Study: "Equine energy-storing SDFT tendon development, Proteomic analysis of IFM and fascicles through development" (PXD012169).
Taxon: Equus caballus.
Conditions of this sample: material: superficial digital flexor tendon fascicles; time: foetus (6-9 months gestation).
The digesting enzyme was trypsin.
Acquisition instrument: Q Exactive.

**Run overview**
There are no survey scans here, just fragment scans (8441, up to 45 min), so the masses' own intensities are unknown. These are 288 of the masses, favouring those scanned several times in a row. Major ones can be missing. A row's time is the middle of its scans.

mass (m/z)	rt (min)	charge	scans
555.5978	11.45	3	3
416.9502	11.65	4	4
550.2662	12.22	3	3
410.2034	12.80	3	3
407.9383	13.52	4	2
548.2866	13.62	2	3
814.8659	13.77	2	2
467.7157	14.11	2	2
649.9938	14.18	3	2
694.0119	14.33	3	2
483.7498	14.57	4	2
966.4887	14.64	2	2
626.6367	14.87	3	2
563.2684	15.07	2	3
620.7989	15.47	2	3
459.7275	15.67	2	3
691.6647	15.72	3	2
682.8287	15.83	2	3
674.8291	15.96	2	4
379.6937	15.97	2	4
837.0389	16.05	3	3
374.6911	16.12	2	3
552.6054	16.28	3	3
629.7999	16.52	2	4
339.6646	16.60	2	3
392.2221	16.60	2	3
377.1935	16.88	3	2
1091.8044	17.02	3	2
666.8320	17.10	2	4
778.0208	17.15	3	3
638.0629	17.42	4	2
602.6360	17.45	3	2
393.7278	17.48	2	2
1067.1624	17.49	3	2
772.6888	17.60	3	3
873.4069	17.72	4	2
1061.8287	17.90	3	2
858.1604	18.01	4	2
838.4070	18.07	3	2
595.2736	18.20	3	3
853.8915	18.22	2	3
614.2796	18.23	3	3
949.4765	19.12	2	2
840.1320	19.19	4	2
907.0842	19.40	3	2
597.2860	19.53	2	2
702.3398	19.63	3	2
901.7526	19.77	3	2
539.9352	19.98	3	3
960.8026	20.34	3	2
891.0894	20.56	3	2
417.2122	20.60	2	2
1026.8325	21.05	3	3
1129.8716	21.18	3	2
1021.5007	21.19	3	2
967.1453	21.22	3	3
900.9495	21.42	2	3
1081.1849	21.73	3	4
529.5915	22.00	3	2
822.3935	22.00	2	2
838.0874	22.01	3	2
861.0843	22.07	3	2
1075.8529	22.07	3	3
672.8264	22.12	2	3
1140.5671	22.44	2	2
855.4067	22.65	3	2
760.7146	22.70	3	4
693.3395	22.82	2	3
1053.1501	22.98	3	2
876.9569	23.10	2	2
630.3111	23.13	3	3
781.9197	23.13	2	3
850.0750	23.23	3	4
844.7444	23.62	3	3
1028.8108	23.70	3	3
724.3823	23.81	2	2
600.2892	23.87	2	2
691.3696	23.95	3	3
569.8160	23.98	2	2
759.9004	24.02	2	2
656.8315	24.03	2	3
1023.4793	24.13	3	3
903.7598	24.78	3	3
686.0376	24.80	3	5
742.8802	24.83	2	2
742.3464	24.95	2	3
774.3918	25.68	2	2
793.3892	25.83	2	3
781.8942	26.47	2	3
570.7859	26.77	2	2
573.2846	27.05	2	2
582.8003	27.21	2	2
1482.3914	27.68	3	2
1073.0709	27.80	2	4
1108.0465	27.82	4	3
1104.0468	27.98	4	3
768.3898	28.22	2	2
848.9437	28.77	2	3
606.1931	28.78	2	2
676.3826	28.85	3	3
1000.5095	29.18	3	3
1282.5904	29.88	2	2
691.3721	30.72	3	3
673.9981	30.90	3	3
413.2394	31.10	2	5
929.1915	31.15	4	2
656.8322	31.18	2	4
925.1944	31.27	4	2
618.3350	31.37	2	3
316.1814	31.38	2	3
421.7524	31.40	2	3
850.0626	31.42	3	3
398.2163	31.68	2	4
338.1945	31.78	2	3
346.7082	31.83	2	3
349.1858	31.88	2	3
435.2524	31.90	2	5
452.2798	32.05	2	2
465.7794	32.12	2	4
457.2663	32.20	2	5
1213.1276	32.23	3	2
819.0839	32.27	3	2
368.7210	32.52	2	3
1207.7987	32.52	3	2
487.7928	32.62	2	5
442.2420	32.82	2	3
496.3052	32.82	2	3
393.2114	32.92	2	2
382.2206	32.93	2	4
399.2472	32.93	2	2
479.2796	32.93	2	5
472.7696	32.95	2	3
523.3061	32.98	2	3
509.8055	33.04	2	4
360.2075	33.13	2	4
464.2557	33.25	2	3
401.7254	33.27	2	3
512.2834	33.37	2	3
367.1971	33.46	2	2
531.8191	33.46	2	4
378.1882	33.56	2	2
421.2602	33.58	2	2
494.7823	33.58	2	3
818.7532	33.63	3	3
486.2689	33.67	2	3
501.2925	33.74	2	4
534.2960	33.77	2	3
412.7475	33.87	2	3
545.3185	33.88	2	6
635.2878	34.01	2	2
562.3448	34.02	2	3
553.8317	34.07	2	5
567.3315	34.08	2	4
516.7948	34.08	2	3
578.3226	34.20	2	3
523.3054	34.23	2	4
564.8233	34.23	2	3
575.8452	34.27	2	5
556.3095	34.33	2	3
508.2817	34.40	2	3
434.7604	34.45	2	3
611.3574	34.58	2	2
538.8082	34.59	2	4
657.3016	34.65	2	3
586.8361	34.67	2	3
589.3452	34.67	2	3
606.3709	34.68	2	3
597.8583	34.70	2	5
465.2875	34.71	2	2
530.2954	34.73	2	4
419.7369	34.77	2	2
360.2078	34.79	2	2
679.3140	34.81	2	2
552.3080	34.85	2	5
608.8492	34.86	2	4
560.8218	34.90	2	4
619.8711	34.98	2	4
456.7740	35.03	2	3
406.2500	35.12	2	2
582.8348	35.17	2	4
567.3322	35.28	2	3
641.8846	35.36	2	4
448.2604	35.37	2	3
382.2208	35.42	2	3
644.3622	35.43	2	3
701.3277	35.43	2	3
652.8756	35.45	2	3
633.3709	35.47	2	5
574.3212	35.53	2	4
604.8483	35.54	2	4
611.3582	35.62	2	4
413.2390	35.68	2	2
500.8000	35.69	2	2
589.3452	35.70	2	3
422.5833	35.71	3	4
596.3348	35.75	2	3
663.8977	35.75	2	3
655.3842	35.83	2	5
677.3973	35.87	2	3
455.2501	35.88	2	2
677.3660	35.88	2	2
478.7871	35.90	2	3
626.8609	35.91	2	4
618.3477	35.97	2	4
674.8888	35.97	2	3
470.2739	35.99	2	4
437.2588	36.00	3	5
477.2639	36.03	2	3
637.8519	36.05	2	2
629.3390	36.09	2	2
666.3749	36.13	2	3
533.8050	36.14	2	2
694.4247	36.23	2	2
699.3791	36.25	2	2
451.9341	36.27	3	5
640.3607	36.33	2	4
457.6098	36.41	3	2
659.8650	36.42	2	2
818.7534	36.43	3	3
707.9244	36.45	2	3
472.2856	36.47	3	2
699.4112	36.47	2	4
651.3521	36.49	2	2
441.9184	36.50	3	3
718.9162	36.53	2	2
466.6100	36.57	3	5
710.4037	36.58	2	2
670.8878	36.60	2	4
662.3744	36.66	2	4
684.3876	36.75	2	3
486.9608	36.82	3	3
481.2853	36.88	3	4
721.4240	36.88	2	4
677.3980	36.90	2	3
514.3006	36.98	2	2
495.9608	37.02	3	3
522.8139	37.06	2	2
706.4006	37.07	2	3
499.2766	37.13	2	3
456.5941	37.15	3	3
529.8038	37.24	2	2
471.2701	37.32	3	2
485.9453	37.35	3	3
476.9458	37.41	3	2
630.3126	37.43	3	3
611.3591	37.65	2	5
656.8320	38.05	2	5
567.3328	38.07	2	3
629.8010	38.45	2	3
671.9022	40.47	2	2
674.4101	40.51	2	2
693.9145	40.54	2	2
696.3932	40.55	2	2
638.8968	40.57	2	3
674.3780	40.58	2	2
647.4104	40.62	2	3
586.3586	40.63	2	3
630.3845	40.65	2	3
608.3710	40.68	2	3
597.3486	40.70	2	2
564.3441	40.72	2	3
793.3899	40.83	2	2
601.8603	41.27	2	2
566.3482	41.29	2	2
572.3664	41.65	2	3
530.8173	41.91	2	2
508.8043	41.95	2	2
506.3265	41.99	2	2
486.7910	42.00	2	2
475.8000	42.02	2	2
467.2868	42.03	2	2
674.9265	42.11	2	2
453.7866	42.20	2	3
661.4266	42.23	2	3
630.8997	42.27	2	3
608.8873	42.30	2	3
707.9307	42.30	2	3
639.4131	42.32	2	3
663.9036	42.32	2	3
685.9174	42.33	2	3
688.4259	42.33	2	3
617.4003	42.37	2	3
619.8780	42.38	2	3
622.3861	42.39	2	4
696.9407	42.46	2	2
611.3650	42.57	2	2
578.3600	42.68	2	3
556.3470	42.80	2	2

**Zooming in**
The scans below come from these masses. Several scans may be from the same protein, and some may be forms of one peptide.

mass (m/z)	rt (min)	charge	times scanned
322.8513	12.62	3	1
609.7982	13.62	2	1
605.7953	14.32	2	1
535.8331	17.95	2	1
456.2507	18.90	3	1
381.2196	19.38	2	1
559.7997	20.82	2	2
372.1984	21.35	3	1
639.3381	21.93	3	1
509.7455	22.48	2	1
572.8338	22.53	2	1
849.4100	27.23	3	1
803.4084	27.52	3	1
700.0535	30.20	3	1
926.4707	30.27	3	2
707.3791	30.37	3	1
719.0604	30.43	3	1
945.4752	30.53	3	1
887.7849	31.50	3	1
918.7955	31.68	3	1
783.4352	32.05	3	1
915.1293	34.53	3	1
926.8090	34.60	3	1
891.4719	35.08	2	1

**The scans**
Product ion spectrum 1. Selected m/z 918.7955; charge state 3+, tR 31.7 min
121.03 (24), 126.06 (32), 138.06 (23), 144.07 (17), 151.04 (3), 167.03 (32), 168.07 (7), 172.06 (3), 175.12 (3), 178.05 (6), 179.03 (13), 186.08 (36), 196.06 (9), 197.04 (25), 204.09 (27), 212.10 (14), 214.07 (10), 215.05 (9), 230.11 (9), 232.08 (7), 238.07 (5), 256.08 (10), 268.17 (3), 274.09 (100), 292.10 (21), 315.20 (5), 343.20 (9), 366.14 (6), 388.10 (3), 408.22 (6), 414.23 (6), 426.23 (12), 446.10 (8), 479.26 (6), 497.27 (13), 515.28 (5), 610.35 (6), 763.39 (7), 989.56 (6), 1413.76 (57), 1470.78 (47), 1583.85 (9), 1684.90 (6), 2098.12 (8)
Interpreted peaks: 175.12 = y(1) +R, 763.39 = y(7), 989.56 = y(9) +LI, 1413.76 = y(13), 1470.78 = y(14) +G, 1583.85 = y(15) +I, 1684.90 = y(16) +T, 230.11 = b(3) +ASA, 343.20 = b(4) +L, 414.23 = b(5) +A, 515.28 = b(6) +T, 212.10 = b(3)-H2O, 497.27 = b(6)-H2O, 610.35 = b(7)-H2O, 315.20 = a(4), 138.06 = HexNAc fragment, 144.07 = HexNAc fragment, 168.07 = HexNAc-2H2O, 186.08 = HexNAc-H2O, 204.09 = HexNAc, 274.09 = NeuAc-H2O, 292.10 = NeuAc, 366.14 = HexHexNAc, 2098.12 = Y0, 268.17 = IGP internal
Suggested sequence: ASALATIGPPTELITSEVTAR plus O-linked sugar of composition HexNAc1Hex1NeuAc1 (+656.228 Da), site not determined, strong
Protein: Collagen alpha-1(XIV) chain (COL14A1, A0A9L0RD15)

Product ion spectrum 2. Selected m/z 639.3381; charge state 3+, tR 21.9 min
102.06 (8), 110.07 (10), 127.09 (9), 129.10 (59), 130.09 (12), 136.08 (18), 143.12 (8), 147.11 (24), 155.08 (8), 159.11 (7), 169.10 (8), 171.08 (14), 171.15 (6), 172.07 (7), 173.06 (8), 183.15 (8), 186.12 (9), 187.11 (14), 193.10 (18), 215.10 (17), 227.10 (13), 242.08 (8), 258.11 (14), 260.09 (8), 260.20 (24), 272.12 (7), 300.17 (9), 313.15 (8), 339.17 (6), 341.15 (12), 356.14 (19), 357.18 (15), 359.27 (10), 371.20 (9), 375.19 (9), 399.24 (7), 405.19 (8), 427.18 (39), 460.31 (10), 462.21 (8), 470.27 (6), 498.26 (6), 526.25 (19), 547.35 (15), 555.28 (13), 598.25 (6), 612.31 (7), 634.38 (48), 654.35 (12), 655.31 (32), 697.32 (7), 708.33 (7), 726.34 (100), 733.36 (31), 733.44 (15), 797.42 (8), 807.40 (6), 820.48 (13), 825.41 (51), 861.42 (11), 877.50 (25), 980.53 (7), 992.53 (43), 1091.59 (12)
Interpreted peaks: 147.11 = y(1) +K, 260.20 = y(2) +L, 359.27 = y(3) +V, 460.31 = y(4) +T, 547.35 = y(5) +S, 634.38 = y(6) +S, 733.44 = y(7) +V, 820.48 = y(8) +S, 877.50 = y(9) +G, 992.53 = y(10) +D, 1091.59 = y(11) +V, 172.07 = b(2) +(+57.02)-GG, 300.17 = b(3) +K, 655.31 = b(6) +PEE, 726.34 = b(7) +A, 825.41 = b(8) +V, 129.10 = y(1)-H2O, 130.09 = y(1)-NH3, 708.33 = b(7)-H2O, 807.40 = b(8)-H2O, 797.42 = a(8), 159.11 = SV-CO internal, 169.10 = SV-H2O internal, 173.06 = DG internal, 186.12 = GK internal, 187.11 = SV internal, 215.10 = VD internal, 227.10 = PE internal, 242.08 = DGS-H2O internal, 260.09 = DGS internal, 272.12 = VDG internal, 356.14 = PEE internal, 375.19 = VSST internal, 427.18 = PEEA internal, 526.25 = PEEAV internal, 102.06 = imm(E)
Suggested sequence: (+57.02)-GGKPEEAVVDGSVSSTVLK, moderate
Protein: Collagen alpha-1(XIV) chain (COL14A1, A0A9L0RD15), if the peptide is right

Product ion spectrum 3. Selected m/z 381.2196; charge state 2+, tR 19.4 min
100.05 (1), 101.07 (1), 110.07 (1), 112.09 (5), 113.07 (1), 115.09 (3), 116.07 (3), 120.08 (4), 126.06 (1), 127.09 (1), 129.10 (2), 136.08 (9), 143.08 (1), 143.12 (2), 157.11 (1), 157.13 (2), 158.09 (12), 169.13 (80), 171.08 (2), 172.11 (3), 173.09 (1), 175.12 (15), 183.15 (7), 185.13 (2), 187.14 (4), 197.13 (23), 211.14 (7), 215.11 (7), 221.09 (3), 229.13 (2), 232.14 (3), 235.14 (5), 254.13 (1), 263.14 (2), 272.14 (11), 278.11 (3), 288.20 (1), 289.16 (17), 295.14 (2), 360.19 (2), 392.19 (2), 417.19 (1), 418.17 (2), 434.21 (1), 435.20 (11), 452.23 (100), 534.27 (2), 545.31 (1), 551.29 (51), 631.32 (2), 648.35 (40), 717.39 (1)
Interpreted peaks: 175.12 = y(1) +R, 232.14 = y(2) +G, 289.16 = y(3) +G, 452.23 = y(4) +Y, 551.29 = y(5) +V, 648.35 = y(6) +P, 211.14 = b(2) +IP, 157.11 = y(1)-H2O, 158.09 = y(1)-NH3, 215.11 = y(2)-NH3, 272.14 = y(3)-NH3, 434.21 = y(4)-H2O, 435.20 = y(4)-NH3, 534.27 = y(5)-NH3, 631.32 = y(6)-NH3, 183.15 = a(2), 169.13 = PV-CO internal, 197.13 = PV internal, 221.09 = YG internal, 235.14 = VY-CO internal, 263.14 = VY internal, 278.11 = YGG internal, 360.19 = PVY internal, 112.09 = imm(R-NH3), 136.08 = imm(Y)
Suggested sequence: IPVYGGR, very strong
Protein: Collagen alpha-1(XIV) chain (COL14A1, A0A9L0RD15)

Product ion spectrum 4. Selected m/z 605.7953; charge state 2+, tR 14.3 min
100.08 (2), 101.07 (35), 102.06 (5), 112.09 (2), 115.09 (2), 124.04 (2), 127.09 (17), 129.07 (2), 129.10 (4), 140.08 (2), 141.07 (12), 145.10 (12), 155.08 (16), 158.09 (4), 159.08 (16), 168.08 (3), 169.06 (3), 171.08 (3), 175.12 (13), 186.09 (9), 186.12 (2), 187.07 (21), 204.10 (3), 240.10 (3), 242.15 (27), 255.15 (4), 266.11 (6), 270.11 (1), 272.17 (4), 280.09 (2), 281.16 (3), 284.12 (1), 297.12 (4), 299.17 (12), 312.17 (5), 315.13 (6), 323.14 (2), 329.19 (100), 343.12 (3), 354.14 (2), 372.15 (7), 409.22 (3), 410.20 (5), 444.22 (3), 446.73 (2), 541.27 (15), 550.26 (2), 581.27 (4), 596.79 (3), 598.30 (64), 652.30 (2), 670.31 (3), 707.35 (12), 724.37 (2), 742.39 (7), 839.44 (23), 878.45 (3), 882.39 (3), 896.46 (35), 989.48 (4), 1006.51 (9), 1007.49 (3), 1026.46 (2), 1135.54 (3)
Interpreted peaks: none made
Suggested sequence: unassigned

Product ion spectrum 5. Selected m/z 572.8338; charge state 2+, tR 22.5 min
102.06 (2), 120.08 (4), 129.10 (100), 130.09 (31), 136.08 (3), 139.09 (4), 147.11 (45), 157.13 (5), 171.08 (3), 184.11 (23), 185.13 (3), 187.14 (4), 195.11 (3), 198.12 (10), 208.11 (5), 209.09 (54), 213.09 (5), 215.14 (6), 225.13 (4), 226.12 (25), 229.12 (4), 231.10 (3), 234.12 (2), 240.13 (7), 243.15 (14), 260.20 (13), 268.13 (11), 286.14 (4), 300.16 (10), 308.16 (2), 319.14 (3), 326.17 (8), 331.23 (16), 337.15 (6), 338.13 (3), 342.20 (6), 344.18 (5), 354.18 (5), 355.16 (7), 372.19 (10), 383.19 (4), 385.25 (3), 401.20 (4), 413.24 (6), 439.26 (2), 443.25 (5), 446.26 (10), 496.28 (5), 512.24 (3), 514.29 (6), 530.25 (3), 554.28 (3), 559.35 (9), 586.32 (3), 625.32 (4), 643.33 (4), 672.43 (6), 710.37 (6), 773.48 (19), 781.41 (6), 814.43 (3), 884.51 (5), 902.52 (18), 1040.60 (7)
Interpreted peaks: 147.11 = y(1) +K, 260.20 = y(2) +I, 331.23 = y(3) +A, 446.26 = y(4) +D, 559.35 = y(5) +L, 672.43 = y(6) +L, 773.48 = y(7) +T, 902.52 = y(8) +E, 243.15 = b(2) +NK, 372.19 = b(3) +E, 586.32 = b(5) +TL, 814.43 = b(7) +LD, 129.10 = y(1)-H2O, 130.09 = y(1)-NH3, 884.51 = y(8)-H2O, 443.25 = y(8)-NH3(2+), 225.13 = b(2)-H2O, 226.12 = b(2)-NH3, 354.18 = b(3)-H2O, 355.16 = b(3)-NH3, 300.16 = LDA internal, 326.17 = ETL-H2O internal, 342.20 = LLD internal, 344.18 = ETL internal, 413.24 = LLDA internal, 102.06 = imm(E)
Suggested sequence: NKETLLDAIK, very strong
Protein: Collagen alpha-1(XIV) chain (COL14A1, A0A9L0RD15)

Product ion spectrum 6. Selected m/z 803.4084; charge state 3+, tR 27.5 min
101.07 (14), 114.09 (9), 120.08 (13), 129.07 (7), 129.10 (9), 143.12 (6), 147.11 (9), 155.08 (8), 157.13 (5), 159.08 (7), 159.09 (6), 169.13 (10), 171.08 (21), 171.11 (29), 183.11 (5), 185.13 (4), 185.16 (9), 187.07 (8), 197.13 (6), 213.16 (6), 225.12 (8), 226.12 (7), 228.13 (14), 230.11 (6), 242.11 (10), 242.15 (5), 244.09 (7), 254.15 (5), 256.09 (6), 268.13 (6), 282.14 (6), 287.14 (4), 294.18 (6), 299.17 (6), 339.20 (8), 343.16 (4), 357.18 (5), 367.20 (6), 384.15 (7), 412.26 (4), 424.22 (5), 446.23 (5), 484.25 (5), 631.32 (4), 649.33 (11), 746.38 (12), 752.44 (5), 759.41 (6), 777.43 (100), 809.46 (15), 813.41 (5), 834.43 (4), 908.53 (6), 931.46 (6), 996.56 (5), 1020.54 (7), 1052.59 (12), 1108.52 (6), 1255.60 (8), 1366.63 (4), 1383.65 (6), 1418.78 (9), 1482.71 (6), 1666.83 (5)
Interpreted peaks: 147.11 = y(1) +K, 294.18 = y(2) +F, 777.43 = y(6), 1108.52 = y(9) +TDD, 1255.60 = y(10) +F, 1383.65 = y(11) +Q, 1482.71 = y(12) +V, 1666.83 = y(14) +AI, 171.11 = b(2) +IG, 242.15 = b(3) +A, 357.18 = b(4) +D, 813.41 = b(9), 129.10 = y(1)-H2O, 759.41 = y(6)-H2O, 1366.63 = y(11)-NH3, 143.12 = a(2), 244.09 = GAD internal, 287.14 = GTQ internal, 299.17 = QVA internal, 412.26 = QVAI internal, 484.25 = PRTE internal, 631.32 = PRTEF internal, 101.07 = imm(Q), 120.08 = imm(F)
Suggested sequence: IGADGTQVAIVQFTDDPRTEFK, very strong
Protein: Collagen alpha-1(XIV) chain (COL14A1, A0A9L0RD15)

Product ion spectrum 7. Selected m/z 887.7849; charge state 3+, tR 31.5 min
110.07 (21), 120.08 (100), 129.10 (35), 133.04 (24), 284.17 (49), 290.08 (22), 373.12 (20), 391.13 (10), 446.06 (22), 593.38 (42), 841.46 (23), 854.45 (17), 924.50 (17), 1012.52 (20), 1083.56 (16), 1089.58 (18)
Interpreted peaks: 284.17 = y(2) +HK, 593.38 = y(5) +PLV, 854.45 = y(7) +TC(+57.02), 1012.52 = y(9) +SA, 1083.56 = y(10) +A, 841.46 = b(7), 1089.58 = b(9) +TF, 129.10 = y(1)-H2O, 924.50 = b(8)-H2O, 290.08 = C(+57.02)E internal, 373.12 = C(+57.02)ET-H2O internal, 391.13 = C(+57.02)ET internal, 110.07 = imm(H), 120.08 = imm(F), 133.04 = imm(C(cam))
Suggested sequence: KIEDELITFVC(+57.02)ETASATC(+57.02)PLVHK, strong
Protein: Collagen alpha-1(XIV) chain (COL14A1, A0A9L0RD15)

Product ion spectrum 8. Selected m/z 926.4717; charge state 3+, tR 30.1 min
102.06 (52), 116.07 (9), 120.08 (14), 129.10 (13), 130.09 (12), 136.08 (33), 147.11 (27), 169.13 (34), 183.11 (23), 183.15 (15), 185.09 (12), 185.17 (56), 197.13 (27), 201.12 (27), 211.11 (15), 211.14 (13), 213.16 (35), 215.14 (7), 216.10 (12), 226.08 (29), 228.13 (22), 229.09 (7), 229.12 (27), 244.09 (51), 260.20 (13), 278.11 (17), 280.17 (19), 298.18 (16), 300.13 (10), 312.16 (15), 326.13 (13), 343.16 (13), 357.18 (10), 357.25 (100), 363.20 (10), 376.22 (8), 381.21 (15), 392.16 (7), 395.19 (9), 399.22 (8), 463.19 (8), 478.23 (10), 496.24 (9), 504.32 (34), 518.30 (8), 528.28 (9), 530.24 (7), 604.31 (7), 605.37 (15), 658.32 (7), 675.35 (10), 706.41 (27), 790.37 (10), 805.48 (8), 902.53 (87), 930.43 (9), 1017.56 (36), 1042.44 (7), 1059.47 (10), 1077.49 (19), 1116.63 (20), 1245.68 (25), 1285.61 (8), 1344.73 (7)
Interpreted peaks: 147.11 = y(1) +K, 260.20 = y(2) +L, 357.25 = y(3) +P, 504.32 = y(4) +F, 605.37 = y(5) +T, 706.41 = y(6) +T, 805.48 = y(7) +V, 902.53 = y(8) +P, 1017.56 = y(9) +D, 1116.63 = y(10) +V, 1245.68 = y(11) +E, 1344.73 = y(12) +V, 213.16 = b(2) +IV, 376.22 = b(3) +Y, 604.31 = b(5) +NN, 675.35 = b(6) +A, 790.37 = b(7) +D, 1077.49 = b(10) +GTE, 129.10 = y(1)-H2O, 130.09 = y(1)-NH3, 658.32 = b(6)-NH3, 930.43 = b(9)-H2O, 1059.47 = b(10)-H2O, 185.17 = a(2), 169.13 = PV-CO internal, 183.11 = VT-H2O internal, 183.15 = PL-CO internal, 197.13 = PV internal, 201.12 = VT internal, 211.11 = EV-H2O internal, 211.14 = PL internal, 216.10 = NE-CO internal, 226.08 = NE-H2O internal, 228.13 = IN internal, 229.09 = NN internal, 229.12 = EV internal, 244.09 = NE internal, 278.11 = YN internal, 280.17 = PVT-H2O internal, 298.18 = PVT internal, 300.13 = NNA internal, 312.16 = VDP internal, 343.16 = NEV internal, 357.18 = EIN internal, 392.16 = YNN internal, 399.22 = PVTT internal, 463.19 = YNNA internal, 102.06 = imm(E), 120.08 = imm(F), 136.08 = imm(Y)
Suggested sequence: IVYNNADGTEINEVEVDPVTTFPLK, very strong
Protein: Collagen alpha-1(XIV) chain (COL14A1, A0A9L0RD15)

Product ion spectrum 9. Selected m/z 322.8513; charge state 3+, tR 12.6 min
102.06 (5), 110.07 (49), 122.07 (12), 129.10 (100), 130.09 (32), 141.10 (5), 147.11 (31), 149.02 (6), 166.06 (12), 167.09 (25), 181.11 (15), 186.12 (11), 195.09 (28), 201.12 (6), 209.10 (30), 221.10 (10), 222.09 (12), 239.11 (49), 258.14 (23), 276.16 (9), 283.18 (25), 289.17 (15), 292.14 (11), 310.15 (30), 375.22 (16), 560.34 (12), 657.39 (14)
Interpreted peaks: 147.11 = y(1) +K, 276.16 = y(2) +E, 375.22 = y(3) +V, 560.34 = y(5) +GK, 657.39 = y(6) +P, 289.17 = y(8)(3+) +HA, 239.11 = b(2) +TH, 310.15 = b(3) +A, 129.10 = y(1)-H2O, 130.09 = y(1)-NH3, 258.14 = y(2)-H2O, 221.10 = b(2)-H2O, 292.14 = b(3)-H2O, 181.11 = HA-CO internal, 186.12 = GK internal, 209.10 = HA internal, 283.18 = PGK internal, 102.06 = imm(E), 110.07 = imm(H)
Suggested sequence: THAPGKVEK, very strong
Protein: Collagen alpha-1(XIV) chain (COL14A1, A0A9L0RD15)

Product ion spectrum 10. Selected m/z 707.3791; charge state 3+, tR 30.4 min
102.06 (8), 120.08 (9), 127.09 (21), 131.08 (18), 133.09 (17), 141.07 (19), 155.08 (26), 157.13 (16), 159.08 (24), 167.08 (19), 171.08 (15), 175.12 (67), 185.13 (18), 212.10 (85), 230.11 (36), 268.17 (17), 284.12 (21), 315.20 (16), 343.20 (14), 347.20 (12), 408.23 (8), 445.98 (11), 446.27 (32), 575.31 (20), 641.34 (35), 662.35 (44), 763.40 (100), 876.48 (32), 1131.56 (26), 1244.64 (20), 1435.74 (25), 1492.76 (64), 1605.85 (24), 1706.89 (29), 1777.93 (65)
Interpreted peaks: 175.12 = y(1) +R, 347.20 = y(3) +TA, 446.27 = y(4) +V, 575.31 = y(5) +E, 662.35 = y(6) +S, 763.40 = y(7) +T, 876.48 = y(8) +I, 1435.74 = y(13), 1492.76 = y(14) +G, 1605.85 = y(15) +I, 1706.89 = y(16) +T, 1777.93 = y(17) +A, 159.08 = b(2) +AS, 230.11 = b(3) +A, 343.20 = b(4) +L, 1131.56 = b(12), 1244.64 = b(13) +L, 141.07 = b(2)-H2O, 212.10 = b(3)-H2O, 131.08 = a(2), 315.20 = a(4), 127.09 = GP-CO internal, 155.08 = GP internal, 157.13 = AL-CO internal, 185.13 = AL internal, 268.17 = IGP internal, 102.06 = imm(E)
Suggested sequence: ASALATIGPPTELITSEVTAR + a sodium ion in place of a proton (+21.982 Da) (site open), strong
Protein: Collagen alpha-1(XIV) chain (COL14A1, A0A9L0RD15)

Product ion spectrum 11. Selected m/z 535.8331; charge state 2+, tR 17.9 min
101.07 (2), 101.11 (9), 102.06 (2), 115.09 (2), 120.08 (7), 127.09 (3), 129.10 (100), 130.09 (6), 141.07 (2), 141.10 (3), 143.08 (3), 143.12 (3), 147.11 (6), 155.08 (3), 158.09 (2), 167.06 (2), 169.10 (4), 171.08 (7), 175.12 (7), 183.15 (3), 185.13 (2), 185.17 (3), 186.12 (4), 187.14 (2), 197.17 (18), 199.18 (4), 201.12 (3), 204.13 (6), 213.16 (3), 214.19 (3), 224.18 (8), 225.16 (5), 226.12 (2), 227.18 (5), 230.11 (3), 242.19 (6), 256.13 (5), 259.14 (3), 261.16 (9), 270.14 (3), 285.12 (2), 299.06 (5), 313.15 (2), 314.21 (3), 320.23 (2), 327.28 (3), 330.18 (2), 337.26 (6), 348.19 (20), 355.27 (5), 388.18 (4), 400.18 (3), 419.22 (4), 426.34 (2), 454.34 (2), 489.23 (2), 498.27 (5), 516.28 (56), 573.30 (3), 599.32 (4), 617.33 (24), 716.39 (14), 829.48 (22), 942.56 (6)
Interpreted peaks: 147.11 = y(1) +K, 204.13 = y(2) +G, 261.16 = y(3) +G, 348.19 = y(4) +S, 419.22 = y(5) +A, 516.28 = y(6) +P, 617.33 = y(7) +T, 716.39 = y(8) +V, 829.48 = y(9) +L, 942.56 = y(10) +L, 242.19 = b(2) +KL, 355.27 = b(3) +L, 454.34 = b(4) +V, 129.10 = y(1)-H2O, 130.09 = y(1)-NH3, 186.12 = y(2)-H2O, 330.18 = y(4)-H2O, 498.27 = y(6)-H2O, 599.32 = y(7)-H2O, 224.18 = b(2)-H2O, 225.16 = b(2)-NH3, 337.26 = b(3)-H2O, 101.11 = a(1), 214.19 = a(2), 327.28 = a(3), 426.34 = a(4), 141.10 = PA-CO internal, 169.10 = PA internal, 185.17 = LV-CO internal, 199.18 = LL-CO internal, 201.12 = VT internal, 213.16 = LV internal, 227.18 = LL internal, 256.13 = PAS internal, 270.14 = TPA internal, 313.15 = PASG internal, 314.21 = LVT internal
Suggested sequence: KLLVTPASGGK, very strong
Protein: Collagen alpha-1(XIV) chain (COL14A1, A0A9L0RD15)

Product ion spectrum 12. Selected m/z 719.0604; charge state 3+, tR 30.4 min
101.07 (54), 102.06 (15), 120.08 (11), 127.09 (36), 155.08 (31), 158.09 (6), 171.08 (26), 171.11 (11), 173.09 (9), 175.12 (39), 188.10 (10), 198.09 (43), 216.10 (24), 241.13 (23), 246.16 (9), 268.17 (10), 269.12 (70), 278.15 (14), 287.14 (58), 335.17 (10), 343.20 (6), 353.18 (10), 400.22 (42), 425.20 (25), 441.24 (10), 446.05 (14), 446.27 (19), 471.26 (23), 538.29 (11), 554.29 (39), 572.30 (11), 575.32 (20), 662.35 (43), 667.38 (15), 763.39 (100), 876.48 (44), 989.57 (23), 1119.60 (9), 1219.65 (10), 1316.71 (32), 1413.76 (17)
Relative to scan 10, the neutral mass is about 35.04 Da heavier. Recurring here: that scan's y(1), y(4), y(5), y(6), y(7) and y(8).
Interpreted peaks: 175.12 = y(1) +R, 246.16 = y(2) +A, 446.27 = y(4) +VT, 575.32 = y(5) +E, 662.35 = y(6) +S, 763.39 = y(7) +T, 876.48 = y(8) +I, 989.57 = y(9) +L, 1219.65 = y(11) +TE, 1316.71 = y(12) +P, 1413.76 = y(13) +P, 216.10 = b(2) +(+57.02)-AS, 287.14 = b(3) +A, 400.22 = b(4) +L, 471.26 = b(5) +A, 572.30 = b(6) +T, 158.09 = y(1)-NH3, 198.09 = b(2)-H2O, 269.12 = b(3)-H2O, 554.29 = b(6)-H2O, 667.38 = b(7)-H2O, 101.07 = a(1), 188.10 = a(2), 127.09 = GP-CO internal, 155.08 = GP internal, 171.11 = IG internal, 173.09 = AT internal, 268.17 = IGP internal, 343.20 = SALA internal, 353.18 = GPPT internal, 425.20 = PPTE internal, 441.24 = PTEL internal, 538.29 = PPTEL internal, 102.06 = imm(E)
Suggested sequence: (+57.02)-ASALATIGPPTELITSEVTAR, moderate
Protein: Collagen alpha-1(XIV) chain (COL14A1, A0A9L0RD15), if the peptide is right

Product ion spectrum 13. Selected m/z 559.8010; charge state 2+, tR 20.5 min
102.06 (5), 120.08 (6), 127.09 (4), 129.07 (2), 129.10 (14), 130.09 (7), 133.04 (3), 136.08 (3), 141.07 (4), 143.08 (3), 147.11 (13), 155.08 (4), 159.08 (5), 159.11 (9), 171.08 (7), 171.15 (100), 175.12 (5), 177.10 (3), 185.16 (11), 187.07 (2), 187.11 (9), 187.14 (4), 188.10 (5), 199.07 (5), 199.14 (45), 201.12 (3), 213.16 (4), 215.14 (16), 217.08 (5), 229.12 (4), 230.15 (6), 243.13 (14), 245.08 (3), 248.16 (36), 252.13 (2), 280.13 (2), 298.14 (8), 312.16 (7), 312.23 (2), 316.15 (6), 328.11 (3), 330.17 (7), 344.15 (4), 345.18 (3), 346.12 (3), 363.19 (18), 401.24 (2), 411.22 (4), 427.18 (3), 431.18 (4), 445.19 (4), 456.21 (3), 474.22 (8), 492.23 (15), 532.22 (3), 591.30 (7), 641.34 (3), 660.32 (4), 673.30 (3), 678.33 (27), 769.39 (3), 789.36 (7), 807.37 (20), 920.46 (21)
Interpreted peaks: 147.11 = y(1) +K, 248.16 = y(2) +T, 363.19 = y(3) +D, 492.23 = y(4) +Q(+0.98), 591.30 = y(5) +V, 678.33 = y(6) +S, 807.37 = y(7) +E, 920.46 = y(8) +I, 199.14 = b(2) +VV, 312.23 = b(3) +I, 129.10 = y(1)-H2O, 130.09 = y(1)-NH3, 230.15 = y(2)-H2O, 345.18 = y(3)-H2O, 474.22 = y(4)-H2O, 660.32 = y(6)-H2O, 789.36 = y(7)-H2O, 171.15 = a(2), 159.11 = SV-CO internal, 185.16 = VI-CO internal, 187.11 = SV internal, 199.07 = ES-H2O internal, 201.12 = VQ(+0.98)-CO internal, 213.16 = VI internal, 215.14 = IE-CO internal, 217.08 = ES internal, 229.12 = VQ(+0.98) internal, 243.13 = IE internal, 245.08 = Q(+0.98)D internal, 298.14 = ESV-H2O internal, 312.16 = IES-H2O internal, 316.15 = ESV internal, 328.11 = Q(+0.98)DT-H2O internal, 330.17 = IES internal, 344.15 = VQ(+0.98)D internal, 346.12 = Q(+0.98)DT internal, 431.18 = SVQ(+0.98)D internal, 445.19 = ESVQ(+0.98) internal, 102.06 = imm(E)
Suggested sequence: VVIESVQ(+0.98)DTK, very strong
Protein: Collagen alpha-1(XIV) chain (COL14A1, A0A9L0RD15)

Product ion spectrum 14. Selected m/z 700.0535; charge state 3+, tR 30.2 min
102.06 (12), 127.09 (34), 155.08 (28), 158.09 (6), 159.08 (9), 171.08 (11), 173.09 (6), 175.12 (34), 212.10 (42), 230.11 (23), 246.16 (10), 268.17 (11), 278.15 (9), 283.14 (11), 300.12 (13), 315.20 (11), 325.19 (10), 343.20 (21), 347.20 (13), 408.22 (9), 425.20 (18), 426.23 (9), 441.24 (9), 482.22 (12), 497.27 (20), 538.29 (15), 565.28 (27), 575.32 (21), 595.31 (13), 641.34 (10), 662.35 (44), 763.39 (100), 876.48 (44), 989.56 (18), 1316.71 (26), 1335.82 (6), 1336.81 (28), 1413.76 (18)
Compared with scan 10, the neutral mass is about 21.98 Da lighter. The peaks in common include that scan's b(3), b(4), y(1), y(3), y(5), y(6), y(7) and y(8). Moved by the same mass: scan 10's y(13) to 1413.76.
Interpreted peaks: 175.12 = y(1) +R, 246.16 = y(2) +A, 347.20 = y(3) +T, 575.32 = y(5) +EV, 662.35 = y(6) +S, 763.39 = y(7) +T, 876.48 = y(8) +I, 989.56 = y(9) +L, 1316.71 = y(12) +PTE, 1413.76 = y(13) +P, 159.08 = b(2) +AS, 230.11 = b(3) +A, 343.20 = b(4) +L, 158.09 = y(1)-NH3, 212.10 = b(3)-H2O, 325.19 = b(4)-H2O, 497.27 = b(6)-H2O, 315.20 = a(4), 127.09 = GP-CO internal, 155.08 = GP internal, 173.09 = AT internal, 268.17 = IGP internal, 425.20 = PPTE internal, 441.24 = PTEL internal, 538.29 = PPTEL internal, 102.06 = imm(E)
Suggested sequence: ASALATIGPPTELITSEVTAR, very strong
Protein: Collagen alpha-1(XIV) chain (COL14A1, A0A9L0RD15)

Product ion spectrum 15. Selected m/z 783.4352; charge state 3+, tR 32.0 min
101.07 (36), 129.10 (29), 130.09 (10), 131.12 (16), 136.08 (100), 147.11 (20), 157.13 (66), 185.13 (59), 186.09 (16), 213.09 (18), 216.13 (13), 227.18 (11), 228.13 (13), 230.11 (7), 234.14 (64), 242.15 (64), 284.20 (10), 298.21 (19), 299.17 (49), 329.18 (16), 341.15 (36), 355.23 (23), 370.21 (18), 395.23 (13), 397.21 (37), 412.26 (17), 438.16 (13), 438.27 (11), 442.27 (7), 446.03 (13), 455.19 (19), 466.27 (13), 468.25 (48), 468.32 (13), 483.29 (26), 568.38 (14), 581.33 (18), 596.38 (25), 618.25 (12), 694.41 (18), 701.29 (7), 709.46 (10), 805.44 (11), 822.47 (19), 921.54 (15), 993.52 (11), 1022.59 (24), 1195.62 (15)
Interpreted peaks: 147.11 = y(1) +K, 234.14 = y(2) +S, 397.21 = y(3) +Y, 468.25 = y(4) +A, 581.33 = y(5) +I, 694.41 = y(6) +L, 822.47 = y(7) +Q, 1022.59 = y(9) +TV, 185.13 = b(2) +AI, 298.21 = b(3) +I, 483.29 = b(5) +QG, 596.38 = b(6) +L, 709.46 = b(7) +L, 921.54 = b(9) +PD, 129.10 = y(1)-H2O, 130.09 = y(1)-NH3, 216.13 = y(2)-H2O, 805.44 = y(7)-NH3, 466.27 = b(5)-NH3, 157.13 = a(2), 568.38 = a(6), 186.09 = QG internal, 213.09 = PD internal, 227.18 = II internal, 228.13 = VQ internal, 242.15 = IQ internal, 284.20 = GLL internal, 299.17 = IQG internal, 329.18 = TVQ internal, 341.15 = PDQ internal, 355.23 = IIQ internal, 412.26 = IIQG internal, 442.27 = TVQL internal, 455.19 = PDQN internal, 618.25 = PDQNY internal, 101.07 = imm(Q), 136.08 = imm(Y)
Suggested sequence: AIIQGLLPDQNYTVQLIAYSK, very strong
Protein: Collagen alpha-1(XIV) chain (COL14A1, A0A9L0RD15)

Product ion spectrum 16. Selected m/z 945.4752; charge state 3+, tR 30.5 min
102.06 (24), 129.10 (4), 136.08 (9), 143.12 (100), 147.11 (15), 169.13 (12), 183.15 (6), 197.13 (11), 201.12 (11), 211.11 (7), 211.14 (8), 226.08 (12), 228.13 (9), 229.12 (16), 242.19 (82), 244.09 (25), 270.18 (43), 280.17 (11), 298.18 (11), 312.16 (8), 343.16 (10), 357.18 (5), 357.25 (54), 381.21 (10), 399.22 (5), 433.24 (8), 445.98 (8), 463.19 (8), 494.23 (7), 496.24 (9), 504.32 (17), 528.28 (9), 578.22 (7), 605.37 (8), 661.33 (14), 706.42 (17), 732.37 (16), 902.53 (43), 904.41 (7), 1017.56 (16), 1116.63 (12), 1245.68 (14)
Against scan 8, the neutral mass is about 57.01 Da heavier. The peaks in common include scan 8's y(3), y(4), y(5), y(6), y(8), y(9), y(10) and y(11). Moved by the same mass: scan 8's b(3) to 433.24, b(5) to 661.33, b(6) to 732.37.
Interpreted peaks: 147.11 = y(1) +K, 357.25 = y(3) +PL, 504.32 = y(4) +F, 605.37 = y(5) +T, 706.42 = y(6) +T, 902.53 = y(8) +PV, 1017.56 = y(9) +D, 1116.63 = y(10) +V, 1245.68 = y(11) +E, 270.18 = b(2) +(+57.02)-IV, 433.24 = b(3) +Y, 661.33 = b(5) +NN, 732.37 = b(6) +A, 904.41 = b(8) +DG, 129.10 = y(1)-H2O, 143.12 = a(1), 242.19 = a(2), 169.13 = PV-CO internal, 183.15 = PL-CO internal, 197.13 = PV internal, 201.12 = VT internal, 211.11 = EV-H2O internal, 211.14 = PL internal, 226.08 = NE-H2O internal, 228.13 = IN internal, 229.12 = EV internal, 244.09 = NE internal, 280.17 = PVT-H2O internal, 298.18 = PVT internal, 312.16 = VDP internal, 343.16 = NEV internal, 357.18 = EIN internal, 399.22 = PVTT internal, 463.19 = YNNA internal, 102.06 = imm(E), 136.08 = imm(Y)
Suggested sequence: (+57.02)-IVYNNADGTEINEVEVDPVTTFPLK, moderate
Protein: Collagen alpha-1(XIV) chain (COL14A1, A0A9L0RD15), if the peptide is right

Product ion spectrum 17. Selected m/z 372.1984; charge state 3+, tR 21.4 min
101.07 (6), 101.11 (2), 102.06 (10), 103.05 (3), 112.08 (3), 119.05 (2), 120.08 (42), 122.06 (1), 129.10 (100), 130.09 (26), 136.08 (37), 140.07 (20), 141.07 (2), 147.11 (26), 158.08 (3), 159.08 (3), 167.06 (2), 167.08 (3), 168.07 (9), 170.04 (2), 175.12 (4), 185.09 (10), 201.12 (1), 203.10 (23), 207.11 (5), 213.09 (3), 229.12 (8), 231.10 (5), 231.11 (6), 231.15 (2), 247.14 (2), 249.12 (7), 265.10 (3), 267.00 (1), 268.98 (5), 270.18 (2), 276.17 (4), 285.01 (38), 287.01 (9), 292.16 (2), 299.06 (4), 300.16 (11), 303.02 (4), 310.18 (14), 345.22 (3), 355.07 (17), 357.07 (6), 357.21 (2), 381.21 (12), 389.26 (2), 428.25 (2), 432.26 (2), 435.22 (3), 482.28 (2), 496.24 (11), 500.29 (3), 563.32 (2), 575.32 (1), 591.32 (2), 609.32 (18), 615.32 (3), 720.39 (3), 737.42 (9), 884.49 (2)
Interpreted peaks: 147.11 = y(1) +K, 310.18 = y(2) +Y, 381.21 = y(3) +A, 496.24 = y(4) +D, 609.32 = y(5) +L, 737.42 = y(6) +K, 884.49 = y(7) +F, 231.10 = b(2) +TE, 129.10 = y(1)-H2O, 130.09 = y(1)-NH3, 292.16 = y(2)-H2O, 591.32 = y(5)-H2O, 720.39 = y(6)-NH3, 213.09 = b(2)-H2O, 203.10 = a(2), 201.12 = LD-CO internal, 229.12 = LD internal, 276.17 = FK internal, 300.16 = LDA internal, 357.21 = KLD internal, 389.26 = FKL internal, 428.25 = KLDA internal, 101.11 = imm(K), 102.06 = imm(E), 120.08 = imm(F), 136.08 = imm(Y)
Suggested sequence: TEFKLDAYK, very strong
Protein: Collagen alpha-1(XIV) chain (COL14A1, A0A9L0RD15)

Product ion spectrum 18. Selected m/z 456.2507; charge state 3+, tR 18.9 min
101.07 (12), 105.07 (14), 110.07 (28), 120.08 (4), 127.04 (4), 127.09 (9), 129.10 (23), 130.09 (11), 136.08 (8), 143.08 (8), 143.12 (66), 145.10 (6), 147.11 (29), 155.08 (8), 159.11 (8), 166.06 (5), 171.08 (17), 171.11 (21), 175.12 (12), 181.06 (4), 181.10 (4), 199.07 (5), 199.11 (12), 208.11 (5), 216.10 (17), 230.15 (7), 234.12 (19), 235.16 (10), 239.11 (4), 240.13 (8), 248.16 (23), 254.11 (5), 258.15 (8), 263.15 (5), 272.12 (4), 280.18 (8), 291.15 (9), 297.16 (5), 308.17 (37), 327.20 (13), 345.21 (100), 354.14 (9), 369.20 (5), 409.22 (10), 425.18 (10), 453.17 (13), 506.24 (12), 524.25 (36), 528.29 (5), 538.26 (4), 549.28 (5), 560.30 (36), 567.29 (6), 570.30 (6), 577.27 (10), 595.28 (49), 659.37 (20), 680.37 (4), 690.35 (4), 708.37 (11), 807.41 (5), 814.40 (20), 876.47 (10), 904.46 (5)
Interpreted peaks: 147.11 = y(1) +K, 248.16 = y(2) +T, 345.21 = y(3) +P, 560.30 = y(5) +SQ, 659.37 = y(6) +V, 171.11 = b(1) +(+57.02)-L, 308.17 = b(2) +H, 409.22 = b(3) +T, 524.25 = b(4) +D, 595.28 = b(5) +A, 708.37 = b(6) +L, 129.10 = y(1)-H2O, 130.09 = y(1)-NH3, 230.15 = y(2)-H2O, 327.20 = y(3)-H2O, 506.24 = b(4)-H2O, 577.27 = b(5)-H2O, 690.35 = b(6)-H2O, 143.12 = a(1), 280.18 = a(2), 567.29 = a(5), 680.37 = a(6), 181.10 = PT-H2O internal, 199.11 = PT internal, 216.10 = SQ internal, 239.11 = HT internal, 354.14 = HTD internal, 425.18 = HTDA internal, 101.07 = imm(Q), 110.07 = imm(H)
Suggested sequence: (+57.02)-LHTDALVSQPTK, strong
Protein: Collagen alpha-1(XIV) chain (COL14A1, A0A9L0RD15)

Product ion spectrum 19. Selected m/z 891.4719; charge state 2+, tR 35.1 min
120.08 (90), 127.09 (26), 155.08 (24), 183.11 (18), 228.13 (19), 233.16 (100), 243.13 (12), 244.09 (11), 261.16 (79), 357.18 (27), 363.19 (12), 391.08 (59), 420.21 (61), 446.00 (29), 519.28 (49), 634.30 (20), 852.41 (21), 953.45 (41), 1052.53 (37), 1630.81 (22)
Interpreted peaks: 363.19 = y(3) +SEK, 420.21 = y(4) +G, 519.28 = y(5) +V, 634.30 = y(6) +D, 852.41 = y(8) +AF, 953.45 = y(9) +T, 1052.53 = y(10) +V, 261.16 = b(2) +LF, 233.16 = a(2), 228.13 = NL internal, 243.13 = LE internal, 244.09 = EN internal, 357.18 = LEN internal, 120.08 = imm(F)
Suggested sequence: LFLENLVTAFDVGSEK, very strong
Protein: Collagen alpha-1(XIV) chain (COL14A1, A0A9L0RD15)

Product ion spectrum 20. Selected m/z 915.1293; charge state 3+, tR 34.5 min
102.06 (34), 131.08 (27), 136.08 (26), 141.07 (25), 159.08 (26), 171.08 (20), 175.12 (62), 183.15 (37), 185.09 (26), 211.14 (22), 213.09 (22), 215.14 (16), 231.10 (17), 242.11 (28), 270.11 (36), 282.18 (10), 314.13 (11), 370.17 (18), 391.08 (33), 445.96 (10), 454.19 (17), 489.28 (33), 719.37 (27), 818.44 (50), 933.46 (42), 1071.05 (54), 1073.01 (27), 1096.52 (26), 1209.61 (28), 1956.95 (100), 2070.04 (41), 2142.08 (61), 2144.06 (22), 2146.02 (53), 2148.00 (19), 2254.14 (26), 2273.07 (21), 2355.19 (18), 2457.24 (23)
Interpreted peaks: 175.12 = y(1) +R, 489.28 = y(4) +NSL, 719.37 = y(6) +TE, 818.44 = y(7) +V, 933.46 = y(8) +D, 1096.52 = y(9) +Y, 1209.61 = y(10) +L, 1956.95 = y(17), 2070.04 = y(18) +L, 1071.05 = y(19)(2+) +A, 2254.14 = y(20) +L, 2355.19 = y(21) +T, 159.08 = b(2) +GT, 141.07 = b(2)-H2O, 270.11 = b(3)-H2O, 131.08 = a(2), 183.15 = LP-CO internal, 211.14 = LP internal, 213.09 = TE-H2O internal, 215.14 = TL internal, 231.10 = TE internal, 282.18 = ALP internal, 102.06 = imm(E), 136.08 = imm(Y)
Suggested sequence: GTETTLALPIASDLELYDVTENSLR plus a sodium ion in place of a proton (+21.982 Da), site not determined, strong
Protein: Collagen alpha-1(XIV) chain (COL14A1, A0A9L0RD15)

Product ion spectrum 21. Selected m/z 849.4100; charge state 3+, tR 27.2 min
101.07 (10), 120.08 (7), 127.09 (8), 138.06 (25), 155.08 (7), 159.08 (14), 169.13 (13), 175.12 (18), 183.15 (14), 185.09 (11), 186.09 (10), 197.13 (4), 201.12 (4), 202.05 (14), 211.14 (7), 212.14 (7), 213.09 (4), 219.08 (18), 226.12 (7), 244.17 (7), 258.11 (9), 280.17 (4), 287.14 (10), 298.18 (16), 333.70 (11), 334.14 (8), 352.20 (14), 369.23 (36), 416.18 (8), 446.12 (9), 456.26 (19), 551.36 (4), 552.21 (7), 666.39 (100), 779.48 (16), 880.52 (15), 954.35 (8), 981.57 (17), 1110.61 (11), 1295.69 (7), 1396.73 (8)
Interpreted peaks: 175.12 = y(1) +R, 369.23 = y(3) +PP, 456.26 = y(4) +S, 666.39 = y(6) +PL, 333.70 = y(6)(2+), 779.48 = y(7) +L, 880.52 = y(8) +T, 981.57 = y(9) +T, 1110.61 = y(10) +E, 1295.69 = y(12) +GQ, 1396.73 = y(13) +T, 219.08 = b(2) +AM(+15.99), 552.21 = b(5) +FGE, 954.35 = b(9), 352.20 = y(3)-NH3, 155.08 = b(2)-CH4SO, 159.08 = AS internal, 169.13 = PV-CO internal, 183.15 = LP-CO internal, 185.09 = SP internal, 186.09 = GQ internal, 197.13 = PV internal, 201.12 = VT internal, 211.14 = LP internal, 213.09 = DP internal, 258.11 = QE internal, 280.17 = PVT-H2O internal, 287.14 = TGQ internal, 298.18 = PVT internal, 334.14 = FGE internal, 416.18 = TGQE internal, 101.07 = imm(Q), 120.08 = imm(F)
Suggested sequence: AM(+15.99)FGEEASDPVTGQETTLPLSPPR, very strong
Protein: Collagen alpha-1(XIV) chain (COL14A1, A0A9L0RD15)

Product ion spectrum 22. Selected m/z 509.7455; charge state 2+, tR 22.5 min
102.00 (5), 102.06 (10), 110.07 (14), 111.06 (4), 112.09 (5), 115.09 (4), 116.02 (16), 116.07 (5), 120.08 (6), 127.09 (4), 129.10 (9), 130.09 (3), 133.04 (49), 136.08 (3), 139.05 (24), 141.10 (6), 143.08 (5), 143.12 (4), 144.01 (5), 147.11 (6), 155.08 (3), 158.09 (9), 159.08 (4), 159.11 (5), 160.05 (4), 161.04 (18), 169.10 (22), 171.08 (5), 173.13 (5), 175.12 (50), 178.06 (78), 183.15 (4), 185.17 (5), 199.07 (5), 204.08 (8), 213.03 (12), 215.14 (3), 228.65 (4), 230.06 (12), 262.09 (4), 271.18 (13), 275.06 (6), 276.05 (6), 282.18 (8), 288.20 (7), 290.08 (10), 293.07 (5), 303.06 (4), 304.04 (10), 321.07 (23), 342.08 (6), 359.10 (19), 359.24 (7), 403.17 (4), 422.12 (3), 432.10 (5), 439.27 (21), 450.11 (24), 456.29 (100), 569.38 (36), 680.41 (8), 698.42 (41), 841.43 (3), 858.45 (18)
Interpreted peaks: 175.12 = y(1) +R, 288.20 = y(2) +L, 359.24 = y(3) +A, 456.29 = y(4) +P, 228.65 = y(4)(2+), 569.38 = y(5) +L, 698.42 = y(6) +E, 858.45 = y(7) +C(+57.02), 321.07 = b(2) +C(+57.02)C(+57.02), 450.11 = b(3) +E, 158.09 = y(1)-NH3, 271.18 = y(2)-NH3, 439.27 = y(4)-NH3, 680.41 = y(6)-H2O, 841.43 = y(7)-NH3, 303.06 = b(2)-H2O, 432.10 = b(3)-H2O, 133.04 = a(1), 293.07 = a(2), 422.12 = a(3), 141.10 = PA-CO internal, 169.10 = PA internal, 262.09 = C(+57.02)E-CO internal, 282.18 = LPA internal, 290.08 = C(+57.02)E internal, 403.17 = C(+57.02)EL internal, 102.06 = imm(E), 112.09 = imm(R-NH3)
Suggested sequence: C(+57.02)C(+57.02)ELPALR, very strong
Protein: Collagen alpha-1(XIV) chain (COL14A1, A0A9L0RD15)

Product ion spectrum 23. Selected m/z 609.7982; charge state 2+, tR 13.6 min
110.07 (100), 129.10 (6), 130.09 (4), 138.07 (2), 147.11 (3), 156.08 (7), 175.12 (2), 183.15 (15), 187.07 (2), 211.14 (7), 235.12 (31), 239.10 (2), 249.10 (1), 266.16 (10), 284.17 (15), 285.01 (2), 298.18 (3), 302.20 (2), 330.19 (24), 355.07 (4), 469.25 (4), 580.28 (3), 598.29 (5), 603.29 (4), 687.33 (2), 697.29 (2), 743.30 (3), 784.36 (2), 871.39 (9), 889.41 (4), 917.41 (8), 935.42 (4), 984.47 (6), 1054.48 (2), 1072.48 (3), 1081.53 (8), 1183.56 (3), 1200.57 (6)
Interpreted peaks: 147.11 = y(1) +K, 284.17 = y(2) +H, 469.25 = y(4) +GQ, 598.29 = y(5) +E, 784.36 = y(7) +AD, 871.39 = y(8) +S, 984.47 = y(9) +L, 1081.53 = y(10) +P, 235.12 = b(2) +HP, 935.42 = b(9), 1072.48 = b(10) +H, 129.10 = y(1)-H2O, 130.09 = y(1)-NH3, 266.16 = y(2)-H2O, 580.28 = y(5)-H2O, 330.19 = b(3)-H2O, 603.29 = b(6)-H2O, 917.41 = b(9)-H2O, 1054.48 = b(10)-H2O, 183.15 = PL-CO internal, 187.07 = AD internal, 211.14 = PL internal, 298.18 = PLS internal, 110.07 = imm(H)
Suggested sequence: HPLSADEGQHK, very strong
Protein: Collagen alpha-1(XIV) chain (COL14A1, A0A9L0RD15)

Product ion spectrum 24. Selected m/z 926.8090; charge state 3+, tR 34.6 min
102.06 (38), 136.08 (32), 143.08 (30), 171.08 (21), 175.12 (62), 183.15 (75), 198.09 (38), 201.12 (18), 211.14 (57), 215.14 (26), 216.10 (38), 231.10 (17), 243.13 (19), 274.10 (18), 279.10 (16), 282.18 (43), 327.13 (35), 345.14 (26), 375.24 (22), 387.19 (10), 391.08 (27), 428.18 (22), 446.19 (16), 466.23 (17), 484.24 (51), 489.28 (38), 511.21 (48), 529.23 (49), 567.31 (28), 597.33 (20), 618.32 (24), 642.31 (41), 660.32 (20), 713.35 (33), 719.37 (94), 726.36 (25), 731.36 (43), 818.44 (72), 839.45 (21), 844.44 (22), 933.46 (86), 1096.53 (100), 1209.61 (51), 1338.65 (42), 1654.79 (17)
Compared with scan 20, this peptide measures about 35.04 Da heavier. Recurring here: scan 20's y(1), y(4), y(6), y(7), y(8), y(9) and y(10).
Interpreted peaks: 175.12 = y(1) +R, 375.24 = y(3) +SL, 489.28 = y(4) +N, 618.32 = y(5) +E, 719.37 = y(6) +T, 818.44 = y(7) +V, 933.46 = y(8) +D, 1096.53 = y(9) +Y, 1209.61 = y(10) +L, 1338.65 = y(11) +E, 216.10 = b(2) +(+57.02)-GT, 345.14 = b(3) +E, 446.19 = b(4) +T, 660.32 = b(6) +TL, 731.36 = b(7) +A, 844.44 = b(8) +L, 198.09 = b(2)-H2O, 327.13 = b(3)-H2O, 428.18 = b(4)-H2O, 529.23 = b(5)-H2O, 642.31 = b(6)-H2O, 713.35 = b(7)-H2O, 183.15 = LP-CO internal, 201.12 = VT internal, 211.14 = LP internal, 215.14 = TL internal, 231.10 = TE internal, 243.13 = LE internal, 274.10 = ASD internal, 279.10 = YD internal, 282.18 = ALP internal, 387.19 = IASD internal, 484.24 = PIASD internal, 597.33 = PIASDL internal, 102.06 = imm(E), 136.08 = imm(Y)
Suggested sequence: (+57.02)-GTETTLALPIASDLELYDVTENSLR, moderate
Protein: Collagen alpha-1(XIV) chain (COL14A1, A0A9L0RD15), if the peptide is right

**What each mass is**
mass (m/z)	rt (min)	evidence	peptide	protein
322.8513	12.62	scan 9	THAPGKVEK	COL14A1
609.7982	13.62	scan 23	HPLSADEGQHK	COL14A1
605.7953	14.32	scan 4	unknown	-
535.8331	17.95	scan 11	KLLVTPASGGK	COL14A1
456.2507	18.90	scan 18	(+57.02)-LHTDALVSQPTK	COL14A1
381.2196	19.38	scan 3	IPVYGGR	COL14A1
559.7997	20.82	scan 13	VVIESVQ(+0.98)DTK	COL14A1
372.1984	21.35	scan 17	TEFKLDAYK	COL14A1
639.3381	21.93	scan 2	(+57.02)-GGKPEEAVVDGSVSSTVLK (uncertain)	COL14A1, if the peptide is right
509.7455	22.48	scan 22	C(+57.02)C(+57.02)ELPALR	COL14A1
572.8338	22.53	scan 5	NKETLLDAIK	COL14A1
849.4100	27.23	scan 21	AM(+15.99)FGEEASDPVTGQETTLPLSPPR	COL14A1
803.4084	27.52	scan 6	IGADGTQVAIVQFTDDPRTEFK	COL14A1
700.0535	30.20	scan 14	ASALATIGPPTELITSEVTAR	COL14A1
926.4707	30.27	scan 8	IVYNNADGTEINEVEVDPVTTFPLK	COL14A1
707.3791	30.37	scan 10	ASALATIGPPTELITSEVTAR with a sodium ion in place of a proton (+21.982 Da); the site is not settled	COL14A1
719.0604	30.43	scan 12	(+57.02)-ASALATIGPPTELITSEVTAR (uncertain)	COL14A1, if the peptide is right
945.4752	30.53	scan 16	(+57.02)-IVYNNADGTEINEVEVDPVTTFPLK (uncertain)	COL14A1, if the peptide is right
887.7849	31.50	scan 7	KIEDELITFVC(+57.02)ETASATC(+57.02)PLVHK	COL14A1
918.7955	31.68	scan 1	ASALATIGPPTELITSEVTAR plus O-linked sugar of composition HexNAc1Hex1NeuAc1 (+656.228 Da), site not determined	COL14A1
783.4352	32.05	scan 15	AIIQGLLPDQNYTVQLIAYSK	COL14A1
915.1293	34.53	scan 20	GTETTLALPIASDLELYDVTENSLR with a sodium ion in place of a proton (+21.982 Da); the site is not settled	COL14A1
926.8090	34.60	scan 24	(+57.02)-GTETTLALPIASDLELYDVTENSLR (uncertain)	COL14A1, if the peptide is right
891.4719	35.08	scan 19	LFLENLVTAFDVGSEK	COL14A1

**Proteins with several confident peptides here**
- Scans 1, 3, 5, 6, 7, 8, 9, 10, 11, 13, 14, 15, 17, 18, 19, 20, 21, 22 and 23: 17 peptides of Collagen alpha-1(XIV) chain (COL14A1, A0A9L0RD15). These scans cover residues 61-71, 84-104, 179-194, 347-367, 374-382, 436-460, 516-539, 567-591, 645-655, 659-665, 950-959, 1065-1101, 1200-1222, 1264-1275 and 1432-1439 of its 1796 residues. Scans 2, 12, 16 and 24 may belong here too.